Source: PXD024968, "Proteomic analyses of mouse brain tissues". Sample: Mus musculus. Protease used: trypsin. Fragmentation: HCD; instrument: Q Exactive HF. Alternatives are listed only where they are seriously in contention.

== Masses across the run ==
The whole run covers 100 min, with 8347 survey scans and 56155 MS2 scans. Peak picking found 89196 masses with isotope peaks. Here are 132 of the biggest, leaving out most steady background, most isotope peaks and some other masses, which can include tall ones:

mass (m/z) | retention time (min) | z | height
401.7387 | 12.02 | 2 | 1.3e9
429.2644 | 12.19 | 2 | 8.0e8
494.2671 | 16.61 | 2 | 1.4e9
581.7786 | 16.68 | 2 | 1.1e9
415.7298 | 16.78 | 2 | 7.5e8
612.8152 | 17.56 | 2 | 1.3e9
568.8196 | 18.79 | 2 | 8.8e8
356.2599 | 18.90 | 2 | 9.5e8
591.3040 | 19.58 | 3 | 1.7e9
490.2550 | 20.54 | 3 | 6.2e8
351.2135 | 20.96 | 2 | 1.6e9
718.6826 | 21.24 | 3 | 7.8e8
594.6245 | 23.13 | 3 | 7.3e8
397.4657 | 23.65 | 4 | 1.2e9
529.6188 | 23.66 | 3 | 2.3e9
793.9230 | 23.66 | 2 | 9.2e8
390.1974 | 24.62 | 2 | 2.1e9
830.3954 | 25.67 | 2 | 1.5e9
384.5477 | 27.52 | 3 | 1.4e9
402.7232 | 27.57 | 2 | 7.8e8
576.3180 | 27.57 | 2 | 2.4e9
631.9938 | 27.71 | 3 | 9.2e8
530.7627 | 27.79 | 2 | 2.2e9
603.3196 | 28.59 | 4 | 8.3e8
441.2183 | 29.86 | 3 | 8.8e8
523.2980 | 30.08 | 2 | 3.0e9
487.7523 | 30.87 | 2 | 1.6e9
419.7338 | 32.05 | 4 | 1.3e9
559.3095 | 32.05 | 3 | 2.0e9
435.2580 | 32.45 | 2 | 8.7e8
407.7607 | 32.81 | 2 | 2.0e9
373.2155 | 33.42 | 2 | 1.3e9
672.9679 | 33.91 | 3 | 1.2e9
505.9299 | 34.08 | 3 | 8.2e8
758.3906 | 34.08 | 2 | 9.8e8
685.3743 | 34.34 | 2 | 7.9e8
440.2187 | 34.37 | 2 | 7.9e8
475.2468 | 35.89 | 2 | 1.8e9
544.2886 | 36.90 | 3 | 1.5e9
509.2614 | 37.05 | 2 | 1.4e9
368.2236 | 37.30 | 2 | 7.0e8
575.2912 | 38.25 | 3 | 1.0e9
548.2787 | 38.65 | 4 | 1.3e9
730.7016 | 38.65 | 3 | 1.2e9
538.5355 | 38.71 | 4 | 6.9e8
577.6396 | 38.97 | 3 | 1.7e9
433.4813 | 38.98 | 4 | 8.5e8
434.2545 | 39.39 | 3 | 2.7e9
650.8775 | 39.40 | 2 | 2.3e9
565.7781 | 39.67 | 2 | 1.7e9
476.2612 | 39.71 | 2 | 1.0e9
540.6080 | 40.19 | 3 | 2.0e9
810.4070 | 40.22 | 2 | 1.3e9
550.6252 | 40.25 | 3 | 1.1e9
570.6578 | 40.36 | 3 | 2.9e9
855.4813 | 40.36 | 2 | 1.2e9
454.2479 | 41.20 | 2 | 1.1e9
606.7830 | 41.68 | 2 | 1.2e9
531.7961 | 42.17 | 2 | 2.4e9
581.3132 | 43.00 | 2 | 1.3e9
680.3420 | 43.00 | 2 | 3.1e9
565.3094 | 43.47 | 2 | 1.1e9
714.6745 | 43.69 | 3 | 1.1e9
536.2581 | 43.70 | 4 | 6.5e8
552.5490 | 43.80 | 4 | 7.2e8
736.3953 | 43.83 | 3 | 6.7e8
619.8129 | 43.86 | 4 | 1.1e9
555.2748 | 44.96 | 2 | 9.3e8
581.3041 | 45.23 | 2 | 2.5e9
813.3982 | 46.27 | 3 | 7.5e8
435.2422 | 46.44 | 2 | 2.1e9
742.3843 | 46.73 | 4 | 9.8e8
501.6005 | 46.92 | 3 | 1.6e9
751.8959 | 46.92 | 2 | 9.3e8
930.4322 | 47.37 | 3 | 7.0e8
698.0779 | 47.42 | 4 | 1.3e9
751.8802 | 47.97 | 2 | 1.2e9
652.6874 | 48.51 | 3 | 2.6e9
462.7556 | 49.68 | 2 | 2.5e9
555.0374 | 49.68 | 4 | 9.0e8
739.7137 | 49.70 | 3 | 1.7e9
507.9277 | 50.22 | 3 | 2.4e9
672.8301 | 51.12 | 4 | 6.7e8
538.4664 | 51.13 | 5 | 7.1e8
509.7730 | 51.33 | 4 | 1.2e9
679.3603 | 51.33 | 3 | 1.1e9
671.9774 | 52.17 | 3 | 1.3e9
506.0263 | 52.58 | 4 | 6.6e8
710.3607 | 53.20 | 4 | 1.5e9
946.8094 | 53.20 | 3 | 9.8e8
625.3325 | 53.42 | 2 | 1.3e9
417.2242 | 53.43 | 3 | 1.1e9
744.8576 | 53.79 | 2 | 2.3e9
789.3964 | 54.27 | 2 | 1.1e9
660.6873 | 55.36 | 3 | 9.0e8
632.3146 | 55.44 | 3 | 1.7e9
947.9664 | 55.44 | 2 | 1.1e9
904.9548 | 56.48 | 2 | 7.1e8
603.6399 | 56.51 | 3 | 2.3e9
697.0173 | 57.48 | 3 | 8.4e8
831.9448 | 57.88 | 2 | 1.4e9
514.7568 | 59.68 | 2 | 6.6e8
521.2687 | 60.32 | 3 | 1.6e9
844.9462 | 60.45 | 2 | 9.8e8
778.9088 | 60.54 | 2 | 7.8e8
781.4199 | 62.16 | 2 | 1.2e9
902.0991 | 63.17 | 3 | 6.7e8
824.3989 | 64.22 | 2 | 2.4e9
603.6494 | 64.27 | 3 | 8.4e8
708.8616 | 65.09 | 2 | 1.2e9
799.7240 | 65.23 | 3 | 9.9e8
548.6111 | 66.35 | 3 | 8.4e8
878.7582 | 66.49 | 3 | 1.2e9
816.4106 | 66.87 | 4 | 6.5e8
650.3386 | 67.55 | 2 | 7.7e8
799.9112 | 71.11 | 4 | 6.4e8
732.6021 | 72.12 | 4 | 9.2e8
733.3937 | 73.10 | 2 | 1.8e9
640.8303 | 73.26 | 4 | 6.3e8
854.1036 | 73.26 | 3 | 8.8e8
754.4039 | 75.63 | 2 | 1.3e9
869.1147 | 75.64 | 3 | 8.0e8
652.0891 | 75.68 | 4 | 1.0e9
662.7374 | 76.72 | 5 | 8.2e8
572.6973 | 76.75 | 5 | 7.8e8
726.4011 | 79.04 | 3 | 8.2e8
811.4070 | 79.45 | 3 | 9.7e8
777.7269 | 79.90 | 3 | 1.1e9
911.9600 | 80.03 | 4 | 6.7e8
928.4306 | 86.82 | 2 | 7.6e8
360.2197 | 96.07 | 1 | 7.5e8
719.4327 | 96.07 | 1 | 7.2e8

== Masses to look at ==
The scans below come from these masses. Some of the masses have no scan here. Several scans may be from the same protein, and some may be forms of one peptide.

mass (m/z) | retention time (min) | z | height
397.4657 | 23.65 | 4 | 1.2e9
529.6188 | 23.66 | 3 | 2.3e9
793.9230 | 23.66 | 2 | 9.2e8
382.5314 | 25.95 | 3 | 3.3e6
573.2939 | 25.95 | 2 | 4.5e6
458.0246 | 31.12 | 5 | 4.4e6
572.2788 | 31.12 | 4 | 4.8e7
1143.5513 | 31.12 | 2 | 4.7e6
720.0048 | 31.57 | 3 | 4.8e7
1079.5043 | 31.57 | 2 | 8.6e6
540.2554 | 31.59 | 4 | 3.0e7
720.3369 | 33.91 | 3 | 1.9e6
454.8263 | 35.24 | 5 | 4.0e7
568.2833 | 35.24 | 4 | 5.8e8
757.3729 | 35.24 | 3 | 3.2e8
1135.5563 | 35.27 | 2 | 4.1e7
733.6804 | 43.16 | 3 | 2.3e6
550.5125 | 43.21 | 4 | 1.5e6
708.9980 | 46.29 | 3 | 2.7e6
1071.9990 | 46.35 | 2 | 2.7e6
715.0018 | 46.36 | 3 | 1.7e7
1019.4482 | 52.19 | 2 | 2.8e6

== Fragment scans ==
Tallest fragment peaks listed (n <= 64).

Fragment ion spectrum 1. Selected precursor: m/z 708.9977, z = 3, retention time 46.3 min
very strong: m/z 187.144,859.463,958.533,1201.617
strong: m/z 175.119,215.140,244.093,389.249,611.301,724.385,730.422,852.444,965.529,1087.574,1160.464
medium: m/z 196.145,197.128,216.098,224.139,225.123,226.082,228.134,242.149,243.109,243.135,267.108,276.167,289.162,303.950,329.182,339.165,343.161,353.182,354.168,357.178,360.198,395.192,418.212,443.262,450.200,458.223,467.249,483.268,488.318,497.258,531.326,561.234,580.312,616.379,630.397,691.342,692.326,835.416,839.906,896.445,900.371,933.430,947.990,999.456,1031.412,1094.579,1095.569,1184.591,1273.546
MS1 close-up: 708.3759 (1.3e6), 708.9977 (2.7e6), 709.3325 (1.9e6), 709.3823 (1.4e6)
Suggested sequence: KMEGDLN[Ammonia-loss]EMEIQLNHANR
Certainty: 0.70
Assigned peaks:
175.119 y1
289.162 y2
360.198 y3
418.212 y7-NH3^2
483.268 y8^2
497.258 y4
561.234 b5
611.301 y5
724.385 y6
835.416 y7-NH3
852.444 y7
900.371 b8
933.430 y16^2
965.529 y8
1031.412 b9
1094.579 y9
1160.464 b10
1273.546 b11

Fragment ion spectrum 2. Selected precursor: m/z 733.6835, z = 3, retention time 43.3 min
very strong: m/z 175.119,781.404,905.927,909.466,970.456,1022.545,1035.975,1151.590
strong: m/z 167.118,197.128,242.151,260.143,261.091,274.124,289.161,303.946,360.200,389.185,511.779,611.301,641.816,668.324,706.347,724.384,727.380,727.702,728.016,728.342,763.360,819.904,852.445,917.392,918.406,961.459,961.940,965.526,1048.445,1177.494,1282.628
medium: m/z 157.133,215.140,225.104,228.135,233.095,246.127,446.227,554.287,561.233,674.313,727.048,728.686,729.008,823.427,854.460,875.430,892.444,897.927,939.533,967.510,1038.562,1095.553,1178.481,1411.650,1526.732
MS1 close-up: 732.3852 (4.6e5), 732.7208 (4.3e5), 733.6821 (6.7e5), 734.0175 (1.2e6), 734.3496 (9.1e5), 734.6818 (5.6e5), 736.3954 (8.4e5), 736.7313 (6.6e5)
Suggested sequence: KMEGDLNEMEIQLNH[Carbamidomethyl]ANR
Certainty: 0.90
Assigned peaks:
175.119 y1
228.135 LN internal
233.095 ME-CO internal
242.151 IQ internal
260.143 b2
261.091 ME internal
289.161 y2
360.200 y3
389.185 b3
511.779 y8^2
554.287 y4
561.233 b5
641.816 y10^2
668.324 y5
674.313 b6
706.347 y11^2
728.016 p-NH3^3
763.360 y12^2
781.404 y6
819.904 y13^2
892.444 y7-NH3
905.927 y15^2
909.466 y7
917.392 b8
961.459 y16-H2O^2
961.940 y16-NH3^2
970.456 y16^2
1022.545 y8
1035.975 y17^2
1048.445 b9
1151.590 y9
1177.494 b10
1282.628 y10
1411.650 y11

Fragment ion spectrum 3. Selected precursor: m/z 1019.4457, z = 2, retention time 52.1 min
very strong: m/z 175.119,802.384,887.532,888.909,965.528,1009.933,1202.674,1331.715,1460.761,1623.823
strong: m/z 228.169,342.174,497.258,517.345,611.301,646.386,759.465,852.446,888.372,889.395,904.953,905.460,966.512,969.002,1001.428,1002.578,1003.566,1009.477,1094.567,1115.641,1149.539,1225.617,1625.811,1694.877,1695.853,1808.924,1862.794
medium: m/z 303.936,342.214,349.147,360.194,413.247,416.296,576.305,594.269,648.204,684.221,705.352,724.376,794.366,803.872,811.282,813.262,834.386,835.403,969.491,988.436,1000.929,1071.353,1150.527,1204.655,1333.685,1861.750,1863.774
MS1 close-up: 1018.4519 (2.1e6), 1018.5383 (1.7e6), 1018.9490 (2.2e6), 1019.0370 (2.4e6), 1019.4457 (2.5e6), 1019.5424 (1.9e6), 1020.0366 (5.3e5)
Suggested sequence: MEGDLNEMEIQLNHANR with an aluminium ion in place of three protons (+23.958 Da); the site is not settled
Certainty: 0.90
Assigned peaks:
175.119 y1
360.194 y3
497.258 y4
594.269 y5-NH3
611.301 y5
684.221 b6
724.376 y6
813.262 b7
835.403 y7-NH3
852.446 y7
965.528 y8
1094.567 y9
1225.617 y10
1863.774 b16

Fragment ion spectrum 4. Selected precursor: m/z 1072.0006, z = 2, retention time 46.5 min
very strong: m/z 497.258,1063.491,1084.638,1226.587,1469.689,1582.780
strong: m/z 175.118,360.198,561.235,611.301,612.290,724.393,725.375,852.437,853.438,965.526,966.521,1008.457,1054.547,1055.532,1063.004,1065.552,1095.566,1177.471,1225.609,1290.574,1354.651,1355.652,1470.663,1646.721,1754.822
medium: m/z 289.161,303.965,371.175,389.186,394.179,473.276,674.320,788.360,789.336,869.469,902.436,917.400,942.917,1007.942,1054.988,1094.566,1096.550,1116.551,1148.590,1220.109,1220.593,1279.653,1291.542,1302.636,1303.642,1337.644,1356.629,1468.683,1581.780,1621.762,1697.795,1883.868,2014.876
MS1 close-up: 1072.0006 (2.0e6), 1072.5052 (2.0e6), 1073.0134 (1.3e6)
Compared with scan 2, this peptide measures about 56.04 Da lighter. Recurring here: scan 2's b3, b5, b6, b8, b10, y1, y2 and y3. Shifted by that mass: that scan's y5 to 612.290, y6 to 725.375, y7 to 853.438, y8 to 966.521, y9 to 1095.566.
Suggested sequence: KMEGDLNEMEIQLN[Deamidated]HANR
Certainty: 0.70
Other contenders: KMEGDLNEMEIQ[Deamidated]LNHANR, 0.25
Assigned peaks (top candidate):
175.118 y1
289.161 y2
360.198 y3
371.175 b3-H2O
389.186 b3
497.258 y4
561.235 b5
612.290 y5
674.320 b6
725.375 y6
788.360 b7
853.438 y7
917.400 b8
966.521 y8
1007.942 y17^2
1063.004 p-H2O^2
1063.491 p-NH3^2
1095.566 y9
1177.471 b10
1226.587 y10
1290.574 b11
1337.644 y11-H2O
1355.652 y11
1469.689 y12
1582.780 y13
1646.721 b14
1697.795 y14
1754.822 y15
1883.868 y16
2014.876 y17

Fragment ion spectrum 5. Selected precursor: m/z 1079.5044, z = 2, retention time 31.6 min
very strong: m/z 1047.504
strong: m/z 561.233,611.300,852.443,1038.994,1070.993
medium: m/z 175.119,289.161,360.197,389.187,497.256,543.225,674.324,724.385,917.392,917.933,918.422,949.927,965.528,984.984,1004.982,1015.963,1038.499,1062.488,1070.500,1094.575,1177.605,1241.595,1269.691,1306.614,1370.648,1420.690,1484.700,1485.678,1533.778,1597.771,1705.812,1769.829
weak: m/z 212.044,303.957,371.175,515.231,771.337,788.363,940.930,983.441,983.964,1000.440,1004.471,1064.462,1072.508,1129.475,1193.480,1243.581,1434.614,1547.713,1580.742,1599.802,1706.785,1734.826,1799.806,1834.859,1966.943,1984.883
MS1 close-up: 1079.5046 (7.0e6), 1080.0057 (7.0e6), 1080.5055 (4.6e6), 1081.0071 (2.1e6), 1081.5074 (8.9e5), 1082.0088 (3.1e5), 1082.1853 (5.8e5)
Against scan 2, the neutral mass is about 41.03 Da lighter. Recurring here: scan 2's b3, b5, b6, b8, y1, y2 and y3. Shifted by that mass, divided by the ion's charge: that scan's y10 to 1241.595, y16^2 to 949.927.
Suggested sequence: KMEGDLNEM[Oxidation]EIQLNHANR
Certainty: 0.99
Assigned peaks:
175.119 y1
289.161 y2
360.197 y3
371.175 b3-H2O
389.187 b3
497.256 y4
543.225 b5-H2O
561.233 b5
611.300 y5
674.324 b6
724.385 y6
771.337 b7-NH3
788.363 b7
852.443 y7
917.392 b8
917.933 y16-CH4SO^2
940.930 y16-H2O^2
949.927 y16^2
965.528 y8
983.441 b17-H2O^2
1000.440 b9-CH4SO
1047.504 p-CH4SO^2
1070.500 p-H2O^2
1070.993 p-NH3^2
1094.575 y9
1129.475 b10-CH4SO
1177.605 y10-CH4SO
1193.480 b10
1241.595 y10
1370.648 y11
1420.690 y12-CH4SO
1434.614 b12
1484.700 y12
1533.778 y13-CH4SO
1547.713 b13
1580.742 y13-NH3
1597.771 y13
1769.829 y15
1834.859 y16-CH4SO

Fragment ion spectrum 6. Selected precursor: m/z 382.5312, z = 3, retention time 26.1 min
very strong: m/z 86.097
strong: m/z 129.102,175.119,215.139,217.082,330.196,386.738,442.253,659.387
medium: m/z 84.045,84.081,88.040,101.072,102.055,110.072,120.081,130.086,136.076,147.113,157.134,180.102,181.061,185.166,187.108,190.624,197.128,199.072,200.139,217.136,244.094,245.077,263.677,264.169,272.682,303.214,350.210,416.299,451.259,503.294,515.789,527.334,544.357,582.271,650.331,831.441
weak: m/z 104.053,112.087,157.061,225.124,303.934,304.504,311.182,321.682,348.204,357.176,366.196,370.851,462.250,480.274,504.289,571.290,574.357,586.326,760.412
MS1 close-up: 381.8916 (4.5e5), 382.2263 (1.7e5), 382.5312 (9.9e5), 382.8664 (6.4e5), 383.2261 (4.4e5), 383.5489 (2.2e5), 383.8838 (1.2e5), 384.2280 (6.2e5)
Suggested sequence: DEEIDQLKR
Certainty: 0.99
Assigned peaks:
84.045 imm. E-H2O
84.081 imm. K-NH3
86.097 imm. L/I
88.040 a1
101.072 imm. Q
102.055 imm. E
112.087 imm. R-NH3
175.119 y1
200.139 y3-NH3^2
217.082 a2
244.094 DQ internal
245.077 b2
264.169 y4-NH3^2
272.682 y4^2
303.214 y2
321.682 y5-NH3^2
330.196 y5^2
357.176 IDQ internal
386.738 y6^2
416.299 y3
442.253 y7-H2O^2
451.259 y7^2
527.334 y4-NH3
544.357 y4
659.387 y5

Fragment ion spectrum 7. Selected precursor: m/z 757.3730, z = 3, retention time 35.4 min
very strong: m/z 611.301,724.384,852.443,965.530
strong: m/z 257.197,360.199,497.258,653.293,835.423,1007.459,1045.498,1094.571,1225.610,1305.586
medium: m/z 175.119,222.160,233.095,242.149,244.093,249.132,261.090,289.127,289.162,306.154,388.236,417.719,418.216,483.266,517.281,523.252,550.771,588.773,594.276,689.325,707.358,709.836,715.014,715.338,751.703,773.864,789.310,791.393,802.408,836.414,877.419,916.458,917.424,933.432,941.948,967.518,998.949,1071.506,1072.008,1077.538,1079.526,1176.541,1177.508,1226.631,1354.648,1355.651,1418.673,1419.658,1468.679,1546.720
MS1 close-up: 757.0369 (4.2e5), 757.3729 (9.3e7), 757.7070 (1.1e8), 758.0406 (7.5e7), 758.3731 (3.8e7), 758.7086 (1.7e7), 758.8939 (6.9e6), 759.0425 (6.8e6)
Relative to scan 2, this peptide measures about 71.07 Da heavier. Recurring here: scan 2's y1, y2 and y3. Shifted by that mass, divided by the ion's charge: that scan's y17^2 to 1071.506 (y18^2 here).
Suggested sequence: KKMEGDLNEMEIQLNHANR
Certainty: 0.99
Assigned peaks:
175.119 y1
233.095 ME-CO internal
242.149 IQ internal
244.093 NE internal
249.132 y4^2
257.197 b2
261.090 ME internal
289.162 y2
306.154 y5^2
360.199 y3
388.236 b3
418.216 y7-NH3^2
483.266 y8^2
497.258 y4
517.281 b4
523.252 b9^2
588.773 b10^2
594.276 y5-NH3
611.301 y5
653.293 b11^2
689.325 b6
707.358 y6-NH3
709.836 b12^2
724.384 y6
751.703 p-NH3^3
773.864 b13^2
791.393 y13^2
802.408 b7
835.423 y7-NH3
852.443 y7
877.419 y15^2
916.458 b8
933.432 y16-NH3^2
941.948 y16^2
965.530 y8
998.949 y17-NH3^2
1007.459 y17^2
1045.498 b9
1071.506 y18^2
1072.008 y18^2 isotope
1077.538 y9-NH3
1094.571 y9
1176.541 b10
1225.610 y10
1305.586 b11
1354.648 y11
1355.651 y11 isotope
1418.673 b12
1546.720 b13

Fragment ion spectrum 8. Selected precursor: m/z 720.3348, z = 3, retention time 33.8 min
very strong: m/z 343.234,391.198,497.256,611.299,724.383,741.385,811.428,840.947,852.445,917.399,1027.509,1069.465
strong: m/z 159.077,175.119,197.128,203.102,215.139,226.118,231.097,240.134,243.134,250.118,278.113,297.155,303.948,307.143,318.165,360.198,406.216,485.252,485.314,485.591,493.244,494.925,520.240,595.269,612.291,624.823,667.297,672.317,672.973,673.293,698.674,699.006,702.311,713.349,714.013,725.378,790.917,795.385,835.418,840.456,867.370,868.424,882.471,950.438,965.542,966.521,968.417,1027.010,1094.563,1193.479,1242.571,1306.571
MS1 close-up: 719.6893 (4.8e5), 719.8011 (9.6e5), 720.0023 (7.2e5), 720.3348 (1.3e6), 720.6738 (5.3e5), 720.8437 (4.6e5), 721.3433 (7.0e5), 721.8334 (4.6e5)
Suggested sequence: KMEGDLNEM[Oxidation]EIQLNHANR via the M+1 peak
Certainty: 0.85
Assigned peaks:
175.119 y1
360.198 y3
497.256 y4
611.299 y5
612.291 y10-H2O^2
698.674 p-CH4SO^3
699.006 p-CH4SO^3 isotope
714.013 p-H2O^3
724.383 y6
835.418 y7-NH3
852.445 y7
917.399 b8
965.542 y8
1094.563 y9
1193.479 b10
1242.571 b11-CH4SO
1306.571 b11

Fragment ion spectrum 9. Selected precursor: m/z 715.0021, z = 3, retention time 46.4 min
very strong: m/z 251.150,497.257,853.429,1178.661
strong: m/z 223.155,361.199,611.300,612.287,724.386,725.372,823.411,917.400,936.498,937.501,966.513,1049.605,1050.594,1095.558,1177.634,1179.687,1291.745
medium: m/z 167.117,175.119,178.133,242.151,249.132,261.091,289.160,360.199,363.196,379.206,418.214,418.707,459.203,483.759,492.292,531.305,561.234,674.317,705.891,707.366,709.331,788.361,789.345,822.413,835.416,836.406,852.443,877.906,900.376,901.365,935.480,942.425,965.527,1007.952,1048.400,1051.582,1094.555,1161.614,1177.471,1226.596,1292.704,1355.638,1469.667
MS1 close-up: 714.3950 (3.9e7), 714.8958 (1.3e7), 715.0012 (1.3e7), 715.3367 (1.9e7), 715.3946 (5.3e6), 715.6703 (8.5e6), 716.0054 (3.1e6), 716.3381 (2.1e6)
Compared with scan 2, the neutral mass is about 56.04 Da lighter. Recurring here: that scan's b5, b6, b8, b10, y1, y2 and y3. Shifted by that mass, divided by the ion's charge: scan 2's y5 to 612.287, y6 to 725.372, y7 to 853.429, y8 to 966.513, y8^2 to 483.759.
Suggested sequence: KMEGDLNEMEIQLN[Deamidated]HANR
Certainty: 0.75
Other contenders: KMEGDLNEMEIQ[Deamidated]LNHANR, 0.20
Assigned peaks (top candidate):
175.119 y1
249.132 y4^2
289.160 y2
360.199 y3
418.707 y7-NH3^2
459.203 b8^2
483.759 y8^2
497.257 y4
561.234 b5
612.287 y5
674.317 b6
709.331 p-NH3^3
725.372 y6
788.361 b7
836.406 y7-NH3
853.429 y7
877.906 y15^2
900.376 b8-NH3
917.400 b8
942.425 y16^2
966.513 y8
1007.952 y17^2
1095.558 y9
1177.471 b10
1226.596 y10
1355.638 y11
1469.667 y12

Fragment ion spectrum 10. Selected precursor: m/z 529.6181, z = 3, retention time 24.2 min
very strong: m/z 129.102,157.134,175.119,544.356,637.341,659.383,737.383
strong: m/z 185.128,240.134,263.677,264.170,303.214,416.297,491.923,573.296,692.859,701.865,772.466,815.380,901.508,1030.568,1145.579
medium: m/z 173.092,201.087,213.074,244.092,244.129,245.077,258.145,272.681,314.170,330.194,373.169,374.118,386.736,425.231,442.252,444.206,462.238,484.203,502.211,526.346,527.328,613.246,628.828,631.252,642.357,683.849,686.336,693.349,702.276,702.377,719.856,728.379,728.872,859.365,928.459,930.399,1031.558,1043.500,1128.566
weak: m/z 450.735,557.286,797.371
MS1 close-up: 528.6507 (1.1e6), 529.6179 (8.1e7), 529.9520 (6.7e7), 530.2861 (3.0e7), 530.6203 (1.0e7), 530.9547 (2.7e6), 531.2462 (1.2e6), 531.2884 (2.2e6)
Against scan 6, the neutral mass is about 441.26 Da heavier. Shared peaks include scan 6's y1, y2, y3, y4, y4^2, y5, y5^2 and y6^2. Moved by the same mass: that scan's b2 to 686.336 (b6 here).
Suggested sequence: IAEKDEEIDQLKR
Certainty: 0.99
Assigned peaks:
157.134 a2
173.092 AE-CO internal
175.119 y1
185.128 b2
201.087 AE internal
240.134 EK-H2O internal
244.092 DQ internal
244.129 KD internal
245.077 DE internal
258.145 EK internal
264.170 y4-NH3^2
272.681 y4^2
303.214 y2
314.170 b3
330.194 y5^2
373.169 EKD internal
374.118 DEE internal
386.736 y6^2
416.297 y3
425.231 y10^3
442.252 y7-H2O^2
444.206 AEKD internal
491.923 y12^3
502.211 EKDE internal
526.346 y4-H2O
527.328 y4-NH3
544.356 y4
557.286 b5
573.296 y9^2
628.828 y10-NH3^2
637.341 y10^2
642.357 y5-NH3
659.383 y5
686.336 b6
692.859 y11-H2O^2
693.349 y11-NH3^2
701.865 y11^2
728.379 y12-H2O^2
728.872 y12-NH3^2
737.383 y12^2
772.466 y6
797.371 b7-H2O
815.380 b7
901.508 y7
928.459 b8
1043.500 b9
1128.566 y9-NH3
1145.579 y9

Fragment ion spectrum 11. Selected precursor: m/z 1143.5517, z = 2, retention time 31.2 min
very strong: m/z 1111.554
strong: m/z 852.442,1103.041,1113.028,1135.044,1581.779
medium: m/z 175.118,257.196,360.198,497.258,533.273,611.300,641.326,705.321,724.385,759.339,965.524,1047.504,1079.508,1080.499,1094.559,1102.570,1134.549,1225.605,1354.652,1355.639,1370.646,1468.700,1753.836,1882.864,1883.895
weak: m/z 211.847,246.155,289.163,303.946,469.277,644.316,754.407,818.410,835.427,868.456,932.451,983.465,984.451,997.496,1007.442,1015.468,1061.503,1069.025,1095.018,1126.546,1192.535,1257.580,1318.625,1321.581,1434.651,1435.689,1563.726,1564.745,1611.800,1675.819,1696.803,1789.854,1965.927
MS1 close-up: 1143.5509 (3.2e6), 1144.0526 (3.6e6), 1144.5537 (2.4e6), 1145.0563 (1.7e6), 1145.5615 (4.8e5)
Relative to scan 7, the neutral mass is about 15.99 Da heavier. The peaks in common include scan 7's y4, y5, y6, y7, y8, y9, y10 and y11. Shifted by that mass: scan 7's b4 to 533.273, b6 to 705.321, b7 to 818.410, b8 to 932.451, b9 to 1061.503.
Suggested sequence: KKM[Oxidation]EGDLNEMEIQLNHANR
Certainty: 0.99
Assigned peaks:
175.118 y1
257.196 b2
289.163 y2
360.198 y3
469.277 b4-CH4SO
497.258 y4
533.273 b4
611.300 y5
641.326 b6-CH4SO
705.321 b6
724.385 y6
754.407 b7-CH4SO
818.410 b7
835.427 y7-NH3
852.442 y7
868.456 b8-CH4SO
932.451 b8
965.524 y8
997.496 b9-CH4SO
1015.468 y17^2
1047.504 b18-H2O^2
1061.503 b9
1079.508 y18^2
1094.559 y9
1111.554 p-CH4SO^2
1134.549 p-H2O^2
1135.044 p-NH3^2
1192.535 b10
1225.605 y10
1257.580 b11-CH4SO
1321.581 b11
1354.652 y11
1434.651 b12
1468.700 y12
1564.745 y13-NH3
1581.779 y13
1611.800 b14-CH4SO
1675.819 b14
1696.803 y14
1753.836 y15
1789.854 b15
1882.864 y16

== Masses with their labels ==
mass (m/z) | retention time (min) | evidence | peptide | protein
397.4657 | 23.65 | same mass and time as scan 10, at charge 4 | IAEKDEEIDQLKR | Myh4 (or a close relative)
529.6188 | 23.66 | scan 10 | IAEKDEEIDQLKR | Myh4 (or a close relative)
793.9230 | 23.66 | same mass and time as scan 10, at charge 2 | IAEKDEEIDQLKR | Myh4 (or a close relative)
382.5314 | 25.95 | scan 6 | DEEIDQLKR | Myh4 (or a close relative)
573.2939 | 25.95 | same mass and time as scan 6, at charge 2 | DEEIDQLKR | Myh4 (or a close relative)
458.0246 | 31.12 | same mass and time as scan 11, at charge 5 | KKM[Oxidation]EGDLNEMEIQLNHANR | Myh4 (or a close relative)
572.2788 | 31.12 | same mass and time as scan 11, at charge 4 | KKM[Oxidation]EGDLNEMEIQLNHANR | Myh4 (or a close relative)
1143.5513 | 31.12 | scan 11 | KKM[Oxidation]EGDLNEMEIQLNHANR | Myh4 (or a close relative)
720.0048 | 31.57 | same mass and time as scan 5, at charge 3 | KMEGDLNEM[Oxidation]EIQLNHANR | Myh4 (or a close relative)
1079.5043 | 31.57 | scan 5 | KMEGDLNEM[Oxidation]EIQLNHANR | Myh4 (or a close relative)
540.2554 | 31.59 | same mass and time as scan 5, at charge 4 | KMEGDLNEM[Oxidation]EIQLNHANR | Myh4 (or a close relative)
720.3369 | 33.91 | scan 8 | KMEGDLNEM[Oxidation]EIQLNHANR via the M+1 peak | Myh4 (or a close relative)
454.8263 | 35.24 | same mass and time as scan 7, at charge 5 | KKMEGDLNEMEIQLNHANR | Myh4 (or a close relative)
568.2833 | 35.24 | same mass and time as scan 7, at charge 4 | KKMEGDLNEMEIQLNHANR | Myh4 (or a close relative)
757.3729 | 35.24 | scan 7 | KKMEGDLNEMEIQLNHANR | Myh4 (or a close relative)
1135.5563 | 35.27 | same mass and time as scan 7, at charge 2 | KKMEGDLNEMEIQLNHANR | Myh4 (or a close relative)
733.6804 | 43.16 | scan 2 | KMEGDLNEMEIQLNH[Carbamidomethyl]ANR | Myh4 (or a close relative)
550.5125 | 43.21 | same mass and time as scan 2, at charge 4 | KMEGDLNEMEIQLNH[Carbamidomethyl]ANR | Myh4 (or a close relative)
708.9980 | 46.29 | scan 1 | KMEGDLN[Ammonia-loss]EMEIQLNHANR (uncertain) | Myh4 (or a close relative), if the peptide is right
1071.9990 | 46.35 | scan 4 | KMEGDLNEMEIQLN[Deamidated]HANR (site uncertain) | Myh4 (or a close relative)
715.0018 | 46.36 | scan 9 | KMEGDLNEMEIQLN[Deamidated]HANR (site uncertain) | Myh4 (or a close relative)
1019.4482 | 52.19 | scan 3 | MEGDLNEMEIQLNHANR and an aluminium ion in place of three protons (+23.958 Da), position not fixed by the fragments | Myh4 (or a close relative)

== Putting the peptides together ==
- Scans 2, 3, 4, 5, 6, 7, 8, 9, 10 and 11: 5 peptides of Myosin-4 (Myh4, Q5SX39). These scans cover residues 1580-1592 and 1620-1638 of its 1939 residues. Each could also come from a close relative. Scan 1 may belong here too.